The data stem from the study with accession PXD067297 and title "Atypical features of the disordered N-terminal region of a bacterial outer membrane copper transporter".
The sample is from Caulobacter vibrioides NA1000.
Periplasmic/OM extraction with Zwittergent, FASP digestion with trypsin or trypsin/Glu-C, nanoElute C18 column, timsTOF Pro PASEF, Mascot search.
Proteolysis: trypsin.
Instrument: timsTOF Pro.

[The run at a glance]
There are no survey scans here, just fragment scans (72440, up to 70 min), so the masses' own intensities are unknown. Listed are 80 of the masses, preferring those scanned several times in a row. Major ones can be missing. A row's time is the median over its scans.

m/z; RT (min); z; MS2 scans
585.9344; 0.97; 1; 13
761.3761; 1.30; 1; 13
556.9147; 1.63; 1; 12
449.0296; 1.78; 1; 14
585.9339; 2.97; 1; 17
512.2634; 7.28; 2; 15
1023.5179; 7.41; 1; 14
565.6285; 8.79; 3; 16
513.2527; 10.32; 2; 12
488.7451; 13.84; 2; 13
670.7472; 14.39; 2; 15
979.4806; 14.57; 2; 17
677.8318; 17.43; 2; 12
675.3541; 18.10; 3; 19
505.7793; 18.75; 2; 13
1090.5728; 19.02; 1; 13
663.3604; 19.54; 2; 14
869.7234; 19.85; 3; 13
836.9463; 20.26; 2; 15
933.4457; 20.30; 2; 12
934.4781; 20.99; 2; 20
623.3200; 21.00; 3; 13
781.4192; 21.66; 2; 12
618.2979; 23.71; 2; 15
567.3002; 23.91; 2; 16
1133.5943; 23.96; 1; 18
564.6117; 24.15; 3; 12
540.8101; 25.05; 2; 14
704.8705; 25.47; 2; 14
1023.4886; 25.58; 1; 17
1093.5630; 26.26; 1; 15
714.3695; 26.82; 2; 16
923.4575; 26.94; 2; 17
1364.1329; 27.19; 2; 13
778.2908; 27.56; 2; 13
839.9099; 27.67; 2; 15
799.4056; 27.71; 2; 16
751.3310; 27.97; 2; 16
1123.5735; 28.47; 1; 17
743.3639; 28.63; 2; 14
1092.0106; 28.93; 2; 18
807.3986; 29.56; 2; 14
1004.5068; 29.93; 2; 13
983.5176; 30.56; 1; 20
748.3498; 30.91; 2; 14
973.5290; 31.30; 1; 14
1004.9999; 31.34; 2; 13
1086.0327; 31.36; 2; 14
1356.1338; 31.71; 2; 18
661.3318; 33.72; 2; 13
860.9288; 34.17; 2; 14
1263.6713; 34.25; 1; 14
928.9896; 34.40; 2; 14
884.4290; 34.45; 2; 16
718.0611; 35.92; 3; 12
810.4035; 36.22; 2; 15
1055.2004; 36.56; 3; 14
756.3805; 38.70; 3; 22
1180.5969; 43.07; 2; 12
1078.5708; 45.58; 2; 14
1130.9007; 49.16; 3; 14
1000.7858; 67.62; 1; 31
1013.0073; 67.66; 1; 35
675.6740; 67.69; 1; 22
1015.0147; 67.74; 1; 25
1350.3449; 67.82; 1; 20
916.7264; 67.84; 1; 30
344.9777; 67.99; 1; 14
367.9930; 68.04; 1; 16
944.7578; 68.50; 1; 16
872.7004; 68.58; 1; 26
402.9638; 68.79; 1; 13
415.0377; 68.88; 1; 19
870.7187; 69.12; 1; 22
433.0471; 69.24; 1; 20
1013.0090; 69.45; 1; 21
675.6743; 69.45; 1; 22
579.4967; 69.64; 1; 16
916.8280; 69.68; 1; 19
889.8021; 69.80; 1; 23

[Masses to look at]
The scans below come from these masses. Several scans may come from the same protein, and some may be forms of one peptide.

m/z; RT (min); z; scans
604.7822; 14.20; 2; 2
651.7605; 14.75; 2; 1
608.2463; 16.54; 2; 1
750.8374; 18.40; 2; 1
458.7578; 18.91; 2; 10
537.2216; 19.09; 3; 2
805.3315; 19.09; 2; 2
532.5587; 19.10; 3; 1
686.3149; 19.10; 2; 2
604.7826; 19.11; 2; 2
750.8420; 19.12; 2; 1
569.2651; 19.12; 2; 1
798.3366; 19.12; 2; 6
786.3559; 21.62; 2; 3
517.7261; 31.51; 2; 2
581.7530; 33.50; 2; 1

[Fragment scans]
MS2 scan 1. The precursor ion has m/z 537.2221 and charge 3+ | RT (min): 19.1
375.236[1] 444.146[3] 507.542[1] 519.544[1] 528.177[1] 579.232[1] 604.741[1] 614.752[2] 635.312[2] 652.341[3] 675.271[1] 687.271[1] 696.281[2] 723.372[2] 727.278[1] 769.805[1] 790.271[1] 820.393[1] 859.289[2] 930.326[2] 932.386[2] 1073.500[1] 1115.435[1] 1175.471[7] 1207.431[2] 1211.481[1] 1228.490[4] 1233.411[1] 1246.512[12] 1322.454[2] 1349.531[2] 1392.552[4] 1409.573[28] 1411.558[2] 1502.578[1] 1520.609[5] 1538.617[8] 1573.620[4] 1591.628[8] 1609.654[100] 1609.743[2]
Rank 1: AEYAGGEGNANYSIR + a calcium ion in place of two protons (+37.947 Da) (site open) - fairly high, 90%
Annotated peaks:
m/z 1609.654: prec
m/z 1409.573: y13
m/z 1246.512: y12
m/z 1538.617: y14
m/z 1175.471: y11
m/z 1520.609: y14-H2O
m/z 1228.490: y12-H2O
m/z 1392.552: y13-NH3
m/z 652.341: y5
m/z 723.372: y6
m/z 696.281: y13-H2O++
m/z 635.312: y5-NH3
m/z 614.752: y12-H2O++
m/z 1322.454: b13
m/z 579.232: y11-H2O++
m/z 375.236: y3
m/z 769.805: y14++
m/z 820.393: y7-NH3

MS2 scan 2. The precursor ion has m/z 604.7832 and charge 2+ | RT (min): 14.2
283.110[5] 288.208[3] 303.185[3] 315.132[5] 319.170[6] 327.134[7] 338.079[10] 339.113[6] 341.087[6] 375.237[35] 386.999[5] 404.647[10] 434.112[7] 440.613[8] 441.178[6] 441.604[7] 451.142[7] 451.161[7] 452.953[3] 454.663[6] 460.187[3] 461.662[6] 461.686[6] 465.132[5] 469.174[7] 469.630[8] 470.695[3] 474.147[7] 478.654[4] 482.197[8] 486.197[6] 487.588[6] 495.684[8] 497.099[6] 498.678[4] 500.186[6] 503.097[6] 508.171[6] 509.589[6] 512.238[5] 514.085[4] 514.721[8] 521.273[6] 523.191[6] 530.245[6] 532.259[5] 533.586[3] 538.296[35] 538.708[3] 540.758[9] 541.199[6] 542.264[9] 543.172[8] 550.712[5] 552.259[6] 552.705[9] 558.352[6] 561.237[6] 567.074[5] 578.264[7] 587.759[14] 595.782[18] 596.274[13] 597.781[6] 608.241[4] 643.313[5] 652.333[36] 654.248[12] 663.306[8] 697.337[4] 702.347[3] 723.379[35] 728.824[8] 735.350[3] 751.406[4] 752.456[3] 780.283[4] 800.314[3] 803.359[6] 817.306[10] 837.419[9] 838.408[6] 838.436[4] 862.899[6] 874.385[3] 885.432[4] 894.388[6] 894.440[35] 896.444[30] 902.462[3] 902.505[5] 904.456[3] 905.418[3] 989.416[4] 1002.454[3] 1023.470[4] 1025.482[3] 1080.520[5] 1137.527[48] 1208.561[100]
Compared with scan 1, the neutral mass is about 401.09 Da lighter. Shared peaks include that scan's y3, y5 and y6. Shifted by that mass: scan 1's y14 to 1137.527 (y11 here).
Rank 1: AGGEGNANYSIR - high, 99%
Annotated peaks:
m/z 1208.561: prec
m/z 1137.527: y11
m/z 652.333: y5
m/z 538.296: y4
m/z 723.379: y6
m/z 375.237: y3
m/z 894.440: y8
m/z 595.782: prec-H2O++
m/z 596.274: prec-NH3++
m/z 654.248: b8-NH3
m/z 817.306: b9-NH3
m/z 837.419: y7
m/z 540.758: y10++
m/z 469.174: b6-NH3
m/z 486.197: b6
m/z 521.273: y4-NH3
m/z 315.132: b4
m/z 512.238: y9++
m/z 1080.520: y10
m/z 1023.470: y9
m/z 288.208: y2

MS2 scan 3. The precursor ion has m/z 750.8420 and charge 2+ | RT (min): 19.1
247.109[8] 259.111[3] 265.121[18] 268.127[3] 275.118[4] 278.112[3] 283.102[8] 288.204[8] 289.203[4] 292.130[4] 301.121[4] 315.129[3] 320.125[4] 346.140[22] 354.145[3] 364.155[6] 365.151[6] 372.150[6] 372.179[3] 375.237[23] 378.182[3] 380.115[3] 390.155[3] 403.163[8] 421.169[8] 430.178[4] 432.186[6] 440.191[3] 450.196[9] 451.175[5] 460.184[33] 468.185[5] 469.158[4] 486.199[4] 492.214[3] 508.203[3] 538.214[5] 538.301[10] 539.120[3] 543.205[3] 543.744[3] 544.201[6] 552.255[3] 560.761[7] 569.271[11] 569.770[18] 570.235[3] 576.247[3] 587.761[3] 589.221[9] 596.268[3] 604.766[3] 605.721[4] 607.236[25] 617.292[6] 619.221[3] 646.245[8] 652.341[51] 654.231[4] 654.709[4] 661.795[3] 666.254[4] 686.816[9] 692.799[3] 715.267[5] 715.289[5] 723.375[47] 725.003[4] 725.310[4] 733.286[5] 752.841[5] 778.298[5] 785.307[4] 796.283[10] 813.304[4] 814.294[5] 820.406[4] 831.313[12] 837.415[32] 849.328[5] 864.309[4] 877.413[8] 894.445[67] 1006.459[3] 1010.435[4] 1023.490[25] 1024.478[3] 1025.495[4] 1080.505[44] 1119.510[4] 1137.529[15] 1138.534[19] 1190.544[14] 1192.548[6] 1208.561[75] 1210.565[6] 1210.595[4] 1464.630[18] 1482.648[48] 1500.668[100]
Against scan 2, this peptide measures about 292.12 Da heavier. Shared peaks include scan 2's y4, y5, y6, y7, y8, y9, y10 and y11. Moved by the same mass: scan 2's b4 to 607.236 (b6 here), b6 to 778.298 (b8 here).
Rank 1: EYAGGEGNANYSIR - high, 99%
Annotated peaks:
m/z 1500.668: prec
m/z 1208.561: y12
m/z 894.445: y8
m/z 652.341: y5
m/z 723.375: y6
m/z 1080.505: y10
m/z 460.184: b5-H2O
m/z 837.415: y7
m/z 607.236: b6
m/z 1023.490: y9
m/z 375.237: y3
m/z 346.140: b3-H2O
m/z 1138.534: y11 iso1
m/z 265.121: a2
m/z 1137.529: y11
m/z 1190.544: y12-H2O
m/z 831.313: b9-H2O
m/z 569.271: y11++
m/z 538.301: y4
m/z 589.221: b6-H2O
m/z 877.413: y8-NH3
m/z 421.169: b4
m/z 403.163: b4-H2O
m/z 288.204: y2
m/z 646.245: b7-H2O
m/z 560.761: y11-NH3++
m/z 364.155: b3
m/z 372.150: int EGNA
m/z 849.328: b9
m/z 778.298: b8
m/z 1119.510: y11-H2O
m/z 820.406: y7-NH3
m/z 292.130: int YAG
m/z 596.268: y12-NH3++
m/z 1006.459: y9-NH3
m/z 315.129: int AGGE
m/z 278.112: int NY

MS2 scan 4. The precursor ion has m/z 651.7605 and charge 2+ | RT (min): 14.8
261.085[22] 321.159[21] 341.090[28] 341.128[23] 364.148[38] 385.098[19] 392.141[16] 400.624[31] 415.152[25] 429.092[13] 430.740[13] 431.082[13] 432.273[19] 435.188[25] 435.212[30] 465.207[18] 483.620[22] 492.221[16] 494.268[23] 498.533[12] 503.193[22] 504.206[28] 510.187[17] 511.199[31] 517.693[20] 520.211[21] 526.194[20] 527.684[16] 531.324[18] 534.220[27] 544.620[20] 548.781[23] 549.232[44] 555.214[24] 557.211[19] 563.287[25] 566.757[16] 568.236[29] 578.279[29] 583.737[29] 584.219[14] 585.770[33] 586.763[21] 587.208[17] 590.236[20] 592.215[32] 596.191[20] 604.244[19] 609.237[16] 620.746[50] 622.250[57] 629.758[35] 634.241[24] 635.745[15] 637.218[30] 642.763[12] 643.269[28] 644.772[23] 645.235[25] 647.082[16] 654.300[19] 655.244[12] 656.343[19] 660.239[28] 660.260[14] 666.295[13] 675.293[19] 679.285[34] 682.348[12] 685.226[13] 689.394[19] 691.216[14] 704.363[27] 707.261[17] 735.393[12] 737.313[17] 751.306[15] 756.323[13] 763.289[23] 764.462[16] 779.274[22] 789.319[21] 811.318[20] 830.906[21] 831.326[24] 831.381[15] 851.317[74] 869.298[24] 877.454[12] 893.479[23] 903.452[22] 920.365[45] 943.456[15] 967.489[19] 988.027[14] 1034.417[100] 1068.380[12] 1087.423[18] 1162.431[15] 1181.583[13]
Rank 1: AEYAGGEGNANYS - high, 99%
Annotated peaks:
m/z 1034.417: b11
m/z 851.317: y9-NH3
m/z 920.365: b10
m/z 549.232: b6
m/z 364.148: b3
m/z 568.236: y5
m/z 435.188: b4
m/z 831.326: b9-H2O
m/z 811.318: y8
m/z 660.260: b7-H2O
m/z 642.763: prec-H2O++

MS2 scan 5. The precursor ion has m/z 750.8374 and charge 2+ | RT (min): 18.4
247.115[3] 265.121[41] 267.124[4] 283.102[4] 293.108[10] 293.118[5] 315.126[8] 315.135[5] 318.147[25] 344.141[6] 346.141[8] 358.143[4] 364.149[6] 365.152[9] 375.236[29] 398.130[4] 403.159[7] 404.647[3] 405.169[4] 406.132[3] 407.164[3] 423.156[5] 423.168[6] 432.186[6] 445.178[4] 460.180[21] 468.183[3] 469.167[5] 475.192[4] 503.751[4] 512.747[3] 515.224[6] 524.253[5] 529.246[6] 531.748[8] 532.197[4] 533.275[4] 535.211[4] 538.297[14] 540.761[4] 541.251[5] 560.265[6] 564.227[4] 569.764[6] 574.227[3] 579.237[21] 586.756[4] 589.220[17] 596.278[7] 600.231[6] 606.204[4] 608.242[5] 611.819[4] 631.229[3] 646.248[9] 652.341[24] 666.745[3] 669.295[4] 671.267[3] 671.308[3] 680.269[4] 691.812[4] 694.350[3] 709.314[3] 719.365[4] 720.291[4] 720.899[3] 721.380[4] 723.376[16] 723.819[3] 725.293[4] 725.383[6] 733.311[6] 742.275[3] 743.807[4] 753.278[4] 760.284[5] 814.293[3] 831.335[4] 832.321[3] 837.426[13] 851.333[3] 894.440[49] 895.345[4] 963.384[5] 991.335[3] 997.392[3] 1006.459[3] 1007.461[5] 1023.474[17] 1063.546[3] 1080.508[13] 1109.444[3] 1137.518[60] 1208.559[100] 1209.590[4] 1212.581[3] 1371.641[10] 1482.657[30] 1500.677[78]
Same precursor as scan 3. The peaks in common include scan 3's y5, y6, y7, y8, y9, y10, y11 and y12.
Rank 1: EYAGGEGNANYSIR - high, 99%
Annotated peaks:
m/z 1208.559: y12
m/z 1500.677: prec
m/z 1137.518: y11
m/z 894.440: y8
m/z 265.121: a2
m/z 375.236: y3
m/z 652.341: y5
m/z 460.180: b5-H2O
m/z 1023.474: y9
m/z 589.220: b6-H2O
m/z 723.376: y6
m/z 538.297: y4
m/z 1080.508: y10
m/z 837.426: y7
m/z 1371.641: y13
m/z 646.248: b7-H2O
m/z 531.748: y10-H2O++
m/z 346.141: b3-H2O
m/z 596.278: y12-NH3++
m/z 403.159: b4-H2O
m/z 364.149: b3
m/z 560.265: y11-H2O++
m/z 293.118: b2
m/z 760.284: b8-H2O
m/z 963.384: b10
m/z 540.761: y10++
m/z 831.335: b9-H2O
m/z 1006.459: y9-NH3
m/z 832.321: b9-NH3

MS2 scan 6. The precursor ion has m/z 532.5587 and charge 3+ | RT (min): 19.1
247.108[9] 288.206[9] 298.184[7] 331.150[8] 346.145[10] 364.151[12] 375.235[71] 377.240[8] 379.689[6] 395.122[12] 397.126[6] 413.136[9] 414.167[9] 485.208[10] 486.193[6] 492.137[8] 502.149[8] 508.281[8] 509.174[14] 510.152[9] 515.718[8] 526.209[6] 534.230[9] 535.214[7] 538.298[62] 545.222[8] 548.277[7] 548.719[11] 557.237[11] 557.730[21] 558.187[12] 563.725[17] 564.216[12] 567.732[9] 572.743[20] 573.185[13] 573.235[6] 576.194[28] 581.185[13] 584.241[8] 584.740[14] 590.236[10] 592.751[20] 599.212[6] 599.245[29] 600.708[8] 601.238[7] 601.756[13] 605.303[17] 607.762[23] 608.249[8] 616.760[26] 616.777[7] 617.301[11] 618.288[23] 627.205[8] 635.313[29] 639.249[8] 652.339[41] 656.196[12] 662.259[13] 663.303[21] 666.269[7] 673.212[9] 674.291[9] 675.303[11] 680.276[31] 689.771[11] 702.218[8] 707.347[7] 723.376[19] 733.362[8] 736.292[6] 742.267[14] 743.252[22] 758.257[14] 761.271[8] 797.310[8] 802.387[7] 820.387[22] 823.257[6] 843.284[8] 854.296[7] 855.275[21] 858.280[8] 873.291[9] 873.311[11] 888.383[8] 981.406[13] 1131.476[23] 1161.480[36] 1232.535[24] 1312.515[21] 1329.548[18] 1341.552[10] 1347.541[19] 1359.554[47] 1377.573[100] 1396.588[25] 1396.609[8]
Relative to scan 1, this peptide measures about 13.99 Da lighter. Shared peaks include that scan's y3, y5 and y6. Moved by the same mass: scan 1's y11 to 1161.480, y12 to 1232.535.
Rank 1: AEYAGGEGNANYSIR with an aluminium ion in place of three protons (+23.958 Da) (unlocalised) - fairly high, 90%
Annotated peaks:
m/z 1377.573: y13-H2O
m/z 375.235: y3
m/z 538.298: y4
m/z 652.339: y5
m/z 1161.480: y11
m/z 635.313: y5-NH3
m/z 616.760: y12++
m/z 1232.535: y12
m/z 607.762: y12-H2O++
m/z 820.387: y7-NH3
m/z 855.275: b9-H2O
m/z 572.743: y11-NH3++
m/z 723.376: y6
m/z 364.151: b3
m/z 689.771: y13-NH3++
m/z 346.145: b3-H2O
m/z 288.206: y2
m/z 873.291: b9
m/z 608.249: y12-NH3++
m/z 702.218: b7
m/z 515.718: y9-NH3++

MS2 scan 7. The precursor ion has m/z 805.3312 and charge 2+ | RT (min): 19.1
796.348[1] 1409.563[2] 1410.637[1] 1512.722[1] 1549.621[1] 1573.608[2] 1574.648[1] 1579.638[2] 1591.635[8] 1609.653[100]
Rank 1: AEYAGGEGNANYSIR with a calcium ion in place of two protons (+37.947 Da); the site is not settled - low, 40%
Annotated peaks:
m/z 1609.653: prec
m/z 1409.563: y13

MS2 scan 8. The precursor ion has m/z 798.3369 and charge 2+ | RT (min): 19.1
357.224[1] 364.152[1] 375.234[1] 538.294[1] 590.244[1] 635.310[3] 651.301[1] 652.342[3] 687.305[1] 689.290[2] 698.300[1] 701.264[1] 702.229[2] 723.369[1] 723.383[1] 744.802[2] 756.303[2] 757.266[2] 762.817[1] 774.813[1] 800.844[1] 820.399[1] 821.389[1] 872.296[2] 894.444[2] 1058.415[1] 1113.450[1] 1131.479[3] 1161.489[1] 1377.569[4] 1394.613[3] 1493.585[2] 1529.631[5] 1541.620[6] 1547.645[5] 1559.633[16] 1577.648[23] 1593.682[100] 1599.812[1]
Rank 1: AEYAGGEGNANYSIR with an aluminium ion in place of three protons (+23.958 Da); the site is not settled - low, 40%
Annotated peaks:
m/z 1377.569: y13-H2O
m/z 652.342: y5
m/z 635.310: y5-NH3
m/z 894.444: y8
m/z 689.290: y13-H2O++
m/z 702.229: b7
m/z 820.399: y7-NH3
m/z 698.300: y13++
m/z 762.817: y14++
m/z 375.234: y3
m/z 723.383: y6
m/z 357.224: y3-H2O
m/z 1161.489: y11
m/z 538.294: y4
m/z 364.152: b3

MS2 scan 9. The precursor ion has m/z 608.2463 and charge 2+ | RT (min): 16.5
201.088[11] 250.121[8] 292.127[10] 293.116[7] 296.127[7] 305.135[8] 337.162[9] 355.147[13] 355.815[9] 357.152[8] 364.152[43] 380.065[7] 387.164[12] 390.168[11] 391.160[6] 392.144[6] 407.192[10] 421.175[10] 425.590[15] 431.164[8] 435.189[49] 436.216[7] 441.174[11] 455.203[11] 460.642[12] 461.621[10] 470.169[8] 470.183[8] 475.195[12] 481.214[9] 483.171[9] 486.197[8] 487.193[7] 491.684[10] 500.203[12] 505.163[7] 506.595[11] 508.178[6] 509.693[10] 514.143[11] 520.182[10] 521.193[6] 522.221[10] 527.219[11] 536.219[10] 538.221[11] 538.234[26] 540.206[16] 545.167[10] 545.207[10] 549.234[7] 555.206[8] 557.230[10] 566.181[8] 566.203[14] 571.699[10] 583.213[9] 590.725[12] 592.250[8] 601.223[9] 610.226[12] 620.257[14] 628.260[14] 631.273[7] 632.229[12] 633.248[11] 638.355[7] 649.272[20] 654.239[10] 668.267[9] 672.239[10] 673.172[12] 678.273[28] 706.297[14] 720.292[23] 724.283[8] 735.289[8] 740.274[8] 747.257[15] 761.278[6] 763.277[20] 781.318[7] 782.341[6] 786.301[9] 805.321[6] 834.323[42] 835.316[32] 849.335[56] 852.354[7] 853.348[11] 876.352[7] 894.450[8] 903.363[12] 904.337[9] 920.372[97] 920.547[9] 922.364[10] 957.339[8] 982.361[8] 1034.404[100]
Against scan 4, this peptide measures about 87.03 Da lighter. The peaks in common include that scan's b3, b4, b6, b10 and b11. Moved by the same mass: scan 4's y5 to 481.214 (y4 here), y8 to 724.283 (y7 here).
Rank 1: AEYAGGEGNANY - high, 99%
Annotated peaks:
m/z 1034.404: b11
m/z 920.372: b10
m/z 849.335: b9
m/z 435.189: b4
m/z 364.152: b3
m/z 834.323: y9-H2O
m/z 835.316: y9-NH3
m/z 678.273: b7
m/z 903.363: b10-NH3
m/z 538.221: y5
m/z 201.088: b2
m/z 421.175: int EYAG
m/z 407.192: a4
m/z 481.214: y4
m/z 724.283: y7
m/z 357.152: int GNAN
m/z 735.289: b8
m/z 296.127: y2
m/z 852.354: y9
m/z 549.234: b6
m/z 781.318: y8
m/z 521.193: y5-NH3

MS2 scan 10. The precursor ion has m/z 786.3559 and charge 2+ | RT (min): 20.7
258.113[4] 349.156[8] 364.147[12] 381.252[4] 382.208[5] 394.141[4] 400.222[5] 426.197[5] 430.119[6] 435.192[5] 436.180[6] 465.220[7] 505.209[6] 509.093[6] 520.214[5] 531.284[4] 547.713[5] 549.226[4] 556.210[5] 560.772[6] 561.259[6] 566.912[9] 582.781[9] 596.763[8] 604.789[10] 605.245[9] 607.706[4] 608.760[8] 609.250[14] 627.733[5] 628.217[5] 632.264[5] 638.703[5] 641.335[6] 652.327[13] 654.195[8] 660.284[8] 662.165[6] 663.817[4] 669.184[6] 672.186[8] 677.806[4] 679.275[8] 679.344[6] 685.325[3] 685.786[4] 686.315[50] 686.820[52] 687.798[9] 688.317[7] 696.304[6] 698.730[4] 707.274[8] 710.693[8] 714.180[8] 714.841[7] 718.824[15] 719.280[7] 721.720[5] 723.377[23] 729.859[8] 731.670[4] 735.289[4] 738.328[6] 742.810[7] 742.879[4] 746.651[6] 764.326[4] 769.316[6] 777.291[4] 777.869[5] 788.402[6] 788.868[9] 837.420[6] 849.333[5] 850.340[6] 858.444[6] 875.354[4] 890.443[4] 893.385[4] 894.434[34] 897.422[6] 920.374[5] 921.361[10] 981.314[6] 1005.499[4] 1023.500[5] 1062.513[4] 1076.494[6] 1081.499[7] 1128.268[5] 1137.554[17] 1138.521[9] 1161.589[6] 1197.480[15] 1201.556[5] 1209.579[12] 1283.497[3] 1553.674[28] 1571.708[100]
Compared with scan 6, this peptide measures about 23.96 Da lighter. Shared peaks include scan 6's b3 and y6. Shifted by that mass, divided by the ion's charge: scan 6's b9 to 849.333, y12++ to 604.789.
Rank 1: AEYAGGEGNANYSIR - high, 99%
Annotated peaks:
m/z 1571.708: prec
m/z 686.820: y13++ iso1
m/z 686.315: y13++
m/z 894.434: y8
m/z 723.377: y6
m/z 1197.480: b12
m/z 364.147: b3
m/z 604.789: y12++
m/z 436.180: int ANYS
m/z 837.420: y7
m/z 850.340: b9 iso1
m/z 849.333: b9
m/z 920.374: b10
m/z 1023.500: y9
m/z 435.192: b4
m/z 549.226: b6
m/z 735.289: b8
m/z 677.806: y13-NH3++
m/z 1062.513: y10-H2O

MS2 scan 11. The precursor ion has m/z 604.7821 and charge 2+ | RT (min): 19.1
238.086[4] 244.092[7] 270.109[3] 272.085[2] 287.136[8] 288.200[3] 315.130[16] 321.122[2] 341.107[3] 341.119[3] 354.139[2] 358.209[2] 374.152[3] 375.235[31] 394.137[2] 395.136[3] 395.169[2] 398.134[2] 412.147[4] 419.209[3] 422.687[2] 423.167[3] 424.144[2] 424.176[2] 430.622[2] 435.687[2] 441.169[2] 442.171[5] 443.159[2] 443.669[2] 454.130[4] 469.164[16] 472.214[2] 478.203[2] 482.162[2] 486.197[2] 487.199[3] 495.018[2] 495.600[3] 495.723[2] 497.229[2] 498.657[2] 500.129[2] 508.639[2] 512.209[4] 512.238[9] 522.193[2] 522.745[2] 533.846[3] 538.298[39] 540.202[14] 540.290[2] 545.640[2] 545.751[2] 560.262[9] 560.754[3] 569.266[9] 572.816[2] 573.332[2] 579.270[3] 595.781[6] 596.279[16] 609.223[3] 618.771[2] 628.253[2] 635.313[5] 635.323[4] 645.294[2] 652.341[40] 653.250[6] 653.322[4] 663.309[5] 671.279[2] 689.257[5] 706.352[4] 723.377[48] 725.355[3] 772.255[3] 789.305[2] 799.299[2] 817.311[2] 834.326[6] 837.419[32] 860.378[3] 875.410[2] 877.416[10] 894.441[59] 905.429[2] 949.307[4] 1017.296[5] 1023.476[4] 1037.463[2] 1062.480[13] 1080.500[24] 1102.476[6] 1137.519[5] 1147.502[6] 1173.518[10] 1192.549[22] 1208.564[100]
The same precursor as scan 2, but 5 min later. Recurring here: scan 2's y5, y6, y7, y8, y9, y9++, y10 and y11.
Rank 1: AGGEGNANYSIR - high, 99%
Annotated peaks:
m/z 1208.564: prec
m/z 894.441: y8
m/z 723.377: y6
m/z 652.341: y5
m/z 538.298: y4
m/z 837.419: y7
m/z 375.235: y3
m/z 1080.500: y10
m/z 469.164: b6-NH3
m/z 315.130: b4
m/z 596.279: prec-NH3++
m/z 540.202: b7-NH3
m/z 1062.480: y10-H2O
m/z 877.416: y8-NH3
m/z 512.238: y9++
m/z 560.262: y11-H2O++
m/z 569.266: y11++
m/z 287.136: a4
m/z 244.092: int GGE
m/z 595.781: prec-H2O++
m/z 834.326: b9
m/z 1137.519: y11
m/z 635.313: y5-NH3
m/z 1023.476: y9
m/z 706.352: y6-NH3
m/z 560.754: y11-NH3++
m/z 419.209: y7++
m/z 288.200: y2
m/z 817.311: b9-NH3
m/z 671.279: b8
m/z 354.139: b5-H2O
m/z 358.209: y3-NH3
m/z 486.197: b6

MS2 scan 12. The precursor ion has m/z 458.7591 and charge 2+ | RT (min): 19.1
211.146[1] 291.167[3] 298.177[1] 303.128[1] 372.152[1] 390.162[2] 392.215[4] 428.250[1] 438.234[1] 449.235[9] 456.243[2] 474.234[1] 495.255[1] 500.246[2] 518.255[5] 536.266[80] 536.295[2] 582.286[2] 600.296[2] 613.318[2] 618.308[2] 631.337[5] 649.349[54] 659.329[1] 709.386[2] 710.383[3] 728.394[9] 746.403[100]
Rank 1: GLPLSGTGSK - high, 99%
Annotated peaks:
m/z 746.403: y8
m/z 536.266: y6
m/z 649.349: y7
m/z 728.394: y8-H2O
m/z 449.235: y5
m/z 518.255: y6-H2O
m/z 631.337: y7-H2O
m/z 392.215: y4
m/z 291.167: y3
m/z 456.243: int PLSGT
m/z 211.146: int LP
m/z 298.177: int PLS
m/z 303.128: int SGTG

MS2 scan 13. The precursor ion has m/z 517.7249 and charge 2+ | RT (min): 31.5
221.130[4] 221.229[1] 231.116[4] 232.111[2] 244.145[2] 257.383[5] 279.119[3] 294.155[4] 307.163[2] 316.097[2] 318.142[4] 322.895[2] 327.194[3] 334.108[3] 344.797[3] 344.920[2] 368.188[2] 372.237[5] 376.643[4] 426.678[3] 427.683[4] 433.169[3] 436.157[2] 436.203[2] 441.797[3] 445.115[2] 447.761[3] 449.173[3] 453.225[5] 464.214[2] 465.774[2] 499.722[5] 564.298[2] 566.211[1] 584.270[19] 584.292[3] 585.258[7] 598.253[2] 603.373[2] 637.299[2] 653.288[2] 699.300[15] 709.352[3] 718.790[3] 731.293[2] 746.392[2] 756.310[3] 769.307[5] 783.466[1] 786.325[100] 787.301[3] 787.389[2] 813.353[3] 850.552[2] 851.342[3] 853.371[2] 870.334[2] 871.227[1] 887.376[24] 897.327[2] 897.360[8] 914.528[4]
Rank 1: FTSDMFMR - high, 99%
Annotated peaks:
m/z 786.325: y6
m/z 887.376: y7
m/z 584.270: y4
m/z 699.300: y5
m/z 769.307: y6-NH3
m/z 453.225: y3
m/z 318.142: b3-H2O
m/z 221.130: a2
m/z 231.116: b2-H2O
m/z 334.108: int SDM
m/z 433.169: b4-H2O
m/z 316.097: int SDM-H2O
m/z 436.203: y3-NH3
m/z 870.334: y7-NH3

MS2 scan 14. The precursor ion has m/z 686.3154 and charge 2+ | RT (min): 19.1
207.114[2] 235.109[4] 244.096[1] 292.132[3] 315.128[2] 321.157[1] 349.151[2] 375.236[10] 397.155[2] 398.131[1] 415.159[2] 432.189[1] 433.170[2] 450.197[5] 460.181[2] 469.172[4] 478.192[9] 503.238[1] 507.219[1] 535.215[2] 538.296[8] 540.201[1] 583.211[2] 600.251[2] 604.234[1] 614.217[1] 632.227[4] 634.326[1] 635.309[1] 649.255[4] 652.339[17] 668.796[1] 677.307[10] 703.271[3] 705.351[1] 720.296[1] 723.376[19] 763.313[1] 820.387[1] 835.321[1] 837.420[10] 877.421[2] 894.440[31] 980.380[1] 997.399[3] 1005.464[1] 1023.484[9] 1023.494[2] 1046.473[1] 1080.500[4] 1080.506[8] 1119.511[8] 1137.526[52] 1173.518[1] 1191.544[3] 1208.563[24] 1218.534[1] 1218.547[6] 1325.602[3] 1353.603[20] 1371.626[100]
Relative to scan 5, the neutral mass is about 129.04 Da lighter. Shared peaks include that scan's y5, y6, y7, y8, y9, y10, y11 and y12. Moved by the same mass: that scan's b3 to 235.109 (b2 here).
Rank 1: YAGGEGNANYSIR - high, 99%
Annotated peaks:
m/z 1371.626: prec
m/z 1137.526: y11
m/z 894.440: y8
m/z 1208.563: y12
m/z 723.376: y6
m/z 652.339: y5
m/z 375.236: y3
m/z 837.420: y7
m/z 677.307: prec-H2O++
m/z 1023.484: y9
m/z 478.192: b5
m/z 538.296: y4
m/z 1119.511: y11-H2O
m/z 1080.506: y10
m/z 450.197: a5
m/z 235.109: b2
m/z 632.227: b7-NH3
m/z 649.255: b7
m/z 1191.544: y12-NH3
m/z 292.132: b3
m/z 997.399: b10
m/z 703.271: b8-NH3
m/z 207.114: a2
m/z 315.128: int AGGE
m/z 349.151: b4
m/z 877.421: y8-NH3
m/z 535.215: b6
m/z 460.181: b5-H2O
m/z 720.296: b8
m/z 507.219: a6
m/z 321.157: a4
m/z 634.326: y5-H2O
m/z 980.380: b10-NH3
m/z 1005.464: y9-H2O
m/z 635.309: y5-NH3
m/z 503.238: y9-H2O++
m/z 820.387: y7-NH3

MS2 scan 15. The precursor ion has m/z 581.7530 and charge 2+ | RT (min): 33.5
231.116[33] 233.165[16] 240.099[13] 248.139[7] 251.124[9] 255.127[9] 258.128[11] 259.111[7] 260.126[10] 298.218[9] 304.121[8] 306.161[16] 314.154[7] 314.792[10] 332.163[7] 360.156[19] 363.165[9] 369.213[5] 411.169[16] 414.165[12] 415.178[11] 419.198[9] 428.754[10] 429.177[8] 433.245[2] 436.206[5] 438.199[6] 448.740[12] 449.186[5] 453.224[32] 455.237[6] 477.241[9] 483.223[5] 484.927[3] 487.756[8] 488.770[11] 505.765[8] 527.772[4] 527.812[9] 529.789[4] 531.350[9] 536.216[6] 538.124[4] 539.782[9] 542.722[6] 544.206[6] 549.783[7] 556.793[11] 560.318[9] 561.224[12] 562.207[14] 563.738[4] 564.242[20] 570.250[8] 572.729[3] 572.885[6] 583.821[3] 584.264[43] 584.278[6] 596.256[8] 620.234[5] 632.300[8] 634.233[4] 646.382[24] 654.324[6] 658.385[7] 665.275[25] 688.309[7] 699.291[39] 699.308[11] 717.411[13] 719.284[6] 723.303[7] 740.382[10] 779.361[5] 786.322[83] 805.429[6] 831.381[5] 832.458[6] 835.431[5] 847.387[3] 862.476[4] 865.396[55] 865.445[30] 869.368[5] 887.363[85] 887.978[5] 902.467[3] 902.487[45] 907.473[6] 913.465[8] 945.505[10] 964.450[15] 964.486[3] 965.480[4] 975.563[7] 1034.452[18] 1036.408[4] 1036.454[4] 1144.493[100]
Compared with scan 13, this peptide measures about 128.06 Da heavier. Shared peaks include scan 13's y3, y4, y5, y6 and y7.
Rank 1: QFTSDMFMR - high, 99%
Annotated peaks:
m/z 887.363: y7
m/z 786.322: y6
m/z 584.264: y4
m/z 699.291: y5
m/z 453.224: y3
m/z 360.156: b3-NH3
m/z 306.161: y2
m/z 562.207: b5-NH3
m/z 561.224: b5-H2O
m/z 248.139: a2
m/z 869.368: y7-H2O

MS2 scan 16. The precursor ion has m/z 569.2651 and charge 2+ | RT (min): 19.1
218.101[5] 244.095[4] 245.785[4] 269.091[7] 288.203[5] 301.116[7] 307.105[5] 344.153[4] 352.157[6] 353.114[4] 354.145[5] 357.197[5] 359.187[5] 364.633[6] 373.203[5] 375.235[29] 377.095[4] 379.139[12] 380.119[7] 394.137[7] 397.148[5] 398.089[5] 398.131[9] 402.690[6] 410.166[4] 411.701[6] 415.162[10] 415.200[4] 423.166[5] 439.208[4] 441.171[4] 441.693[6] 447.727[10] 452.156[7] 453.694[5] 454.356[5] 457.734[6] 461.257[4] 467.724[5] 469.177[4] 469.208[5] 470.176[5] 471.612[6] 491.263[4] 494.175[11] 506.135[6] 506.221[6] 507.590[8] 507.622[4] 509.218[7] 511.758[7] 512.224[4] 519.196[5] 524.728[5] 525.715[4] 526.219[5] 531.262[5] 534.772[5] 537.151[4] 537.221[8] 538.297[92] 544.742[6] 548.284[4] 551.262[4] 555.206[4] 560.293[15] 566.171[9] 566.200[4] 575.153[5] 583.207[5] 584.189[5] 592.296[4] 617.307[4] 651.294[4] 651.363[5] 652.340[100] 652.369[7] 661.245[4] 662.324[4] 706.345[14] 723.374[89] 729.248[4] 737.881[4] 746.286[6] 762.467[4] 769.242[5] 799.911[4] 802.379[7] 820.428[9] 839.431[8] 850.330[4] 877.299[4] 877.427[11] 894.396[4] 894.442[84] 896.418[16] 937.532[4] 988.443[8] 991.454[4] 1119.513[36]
Compared with scan 11, the neutral mass is about 71.03 Da lighter. Shared peaks include scan 11's y2, y3, y4, y5, y6 and y8. Moved by the same mass: scan 11's b4 to 244.095 (b3 here), b6 to 415.162 (b5 here).
Rank 1: GGEGNANYSIR - high, 99%
Annotated peaks:
m/z 652.340: y5
m/z 538.297: y4
m/z 723.374: y6
m/z 894.442: y8
m/z 375.235: y3
m/z 706.345: y6-NH3
m/z 415.162: b5
m/z 447.727: y8++
m/z 398.131: b5-NH3
m/z 301.116: b4
m/z 397.148: b5-H2O
m/z 583.207: b7-NH3
m/z 288.203: y2
m/z 850.330: b9
m/z 439.208: y8-NH3++
m/z 244.095: b3

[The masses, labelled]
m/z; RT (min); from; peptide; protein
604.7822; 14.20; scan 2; AGGEGNANYSIR; TonB-dependent receptor (A0A0H3CB68)
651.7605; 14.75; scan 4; AEYAGGEGNANYS; TonB-dependent receptor (A0A0H3CB68)
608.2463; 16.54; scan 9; AEYAGGEGNANY; TonB-dependent receptor (A0A0H3CB68)
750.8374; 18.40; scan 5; EYAGGEGNANYSIR; TonB-dependent receptor (A0A0H3CB68)
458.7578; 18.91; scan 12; GLPLSGTGSK; TonB-dependent receptor (A0A0H3CB68)
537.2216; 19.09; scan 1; AEYAGGEGNANYSIR plus a calcium ion in place of two protons (+37.947 Da), site not determined; TonB-dependent receptor (A0A0H3CB68)
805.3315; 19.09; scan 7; AEYAGGEGNANYSIR with a calcium ion in place of two protons (+37.947 Da); the site is not settled (only a guess); TonB-dependent receptor (A0A0H3CB68), if the peptide is right
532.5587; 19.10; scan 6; AEYAGGEGNANYSIR, carrying an aluminium ion in place of three protons (+23.958 Da) at an undetermined site; TonB-dependent receptor (A0A0H3CB68)
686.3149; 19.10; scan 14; YAGGEGNANYSIR; TonB-dependent receptor (A0A0H3CB68)
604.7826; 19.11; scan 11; AGGEGNANYSIR; TonB-dependent receptor (A0A0H3CB68)
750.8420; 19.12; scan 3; EYAGGEGNANYSIR; TonB-dependent receptor (A0A0H3CB68)
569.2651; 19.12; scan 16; GGEGNANYSIR; TonB-dependent receptor (A0A0H3CB68)
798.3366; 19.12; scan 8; AEYAGGEGNANYSIR + an aluminium ion in place of three protons (+23.958 Da) (site open) (only a guess); TonB-dependent receptor (A0A0H3CB68), if the peptide is right
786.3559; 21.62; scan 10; AEYAGGEGNANYSIR; TonB-dependent receptor (A0A0H3CB68)
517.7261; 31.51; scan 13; FTSDMFMR; TonB-dependent receptor (A0A0H3CB68)
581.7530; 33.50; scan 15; QFTSDMFMR; TonB-dependent receptor (A0A0H3CB68)

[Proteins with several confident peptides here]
- Scans 1, 2, 3, 4, 5, 6, 9, 10, 11, 12, 13, 14, 15 and 16: 10 peptides of TonB-dependent receptor (CCNA_03248, A0A0H3CB68). These scans cover residues 94-118 and 137-145 of its 837 residues. Scans 7 and 8 may belong here too.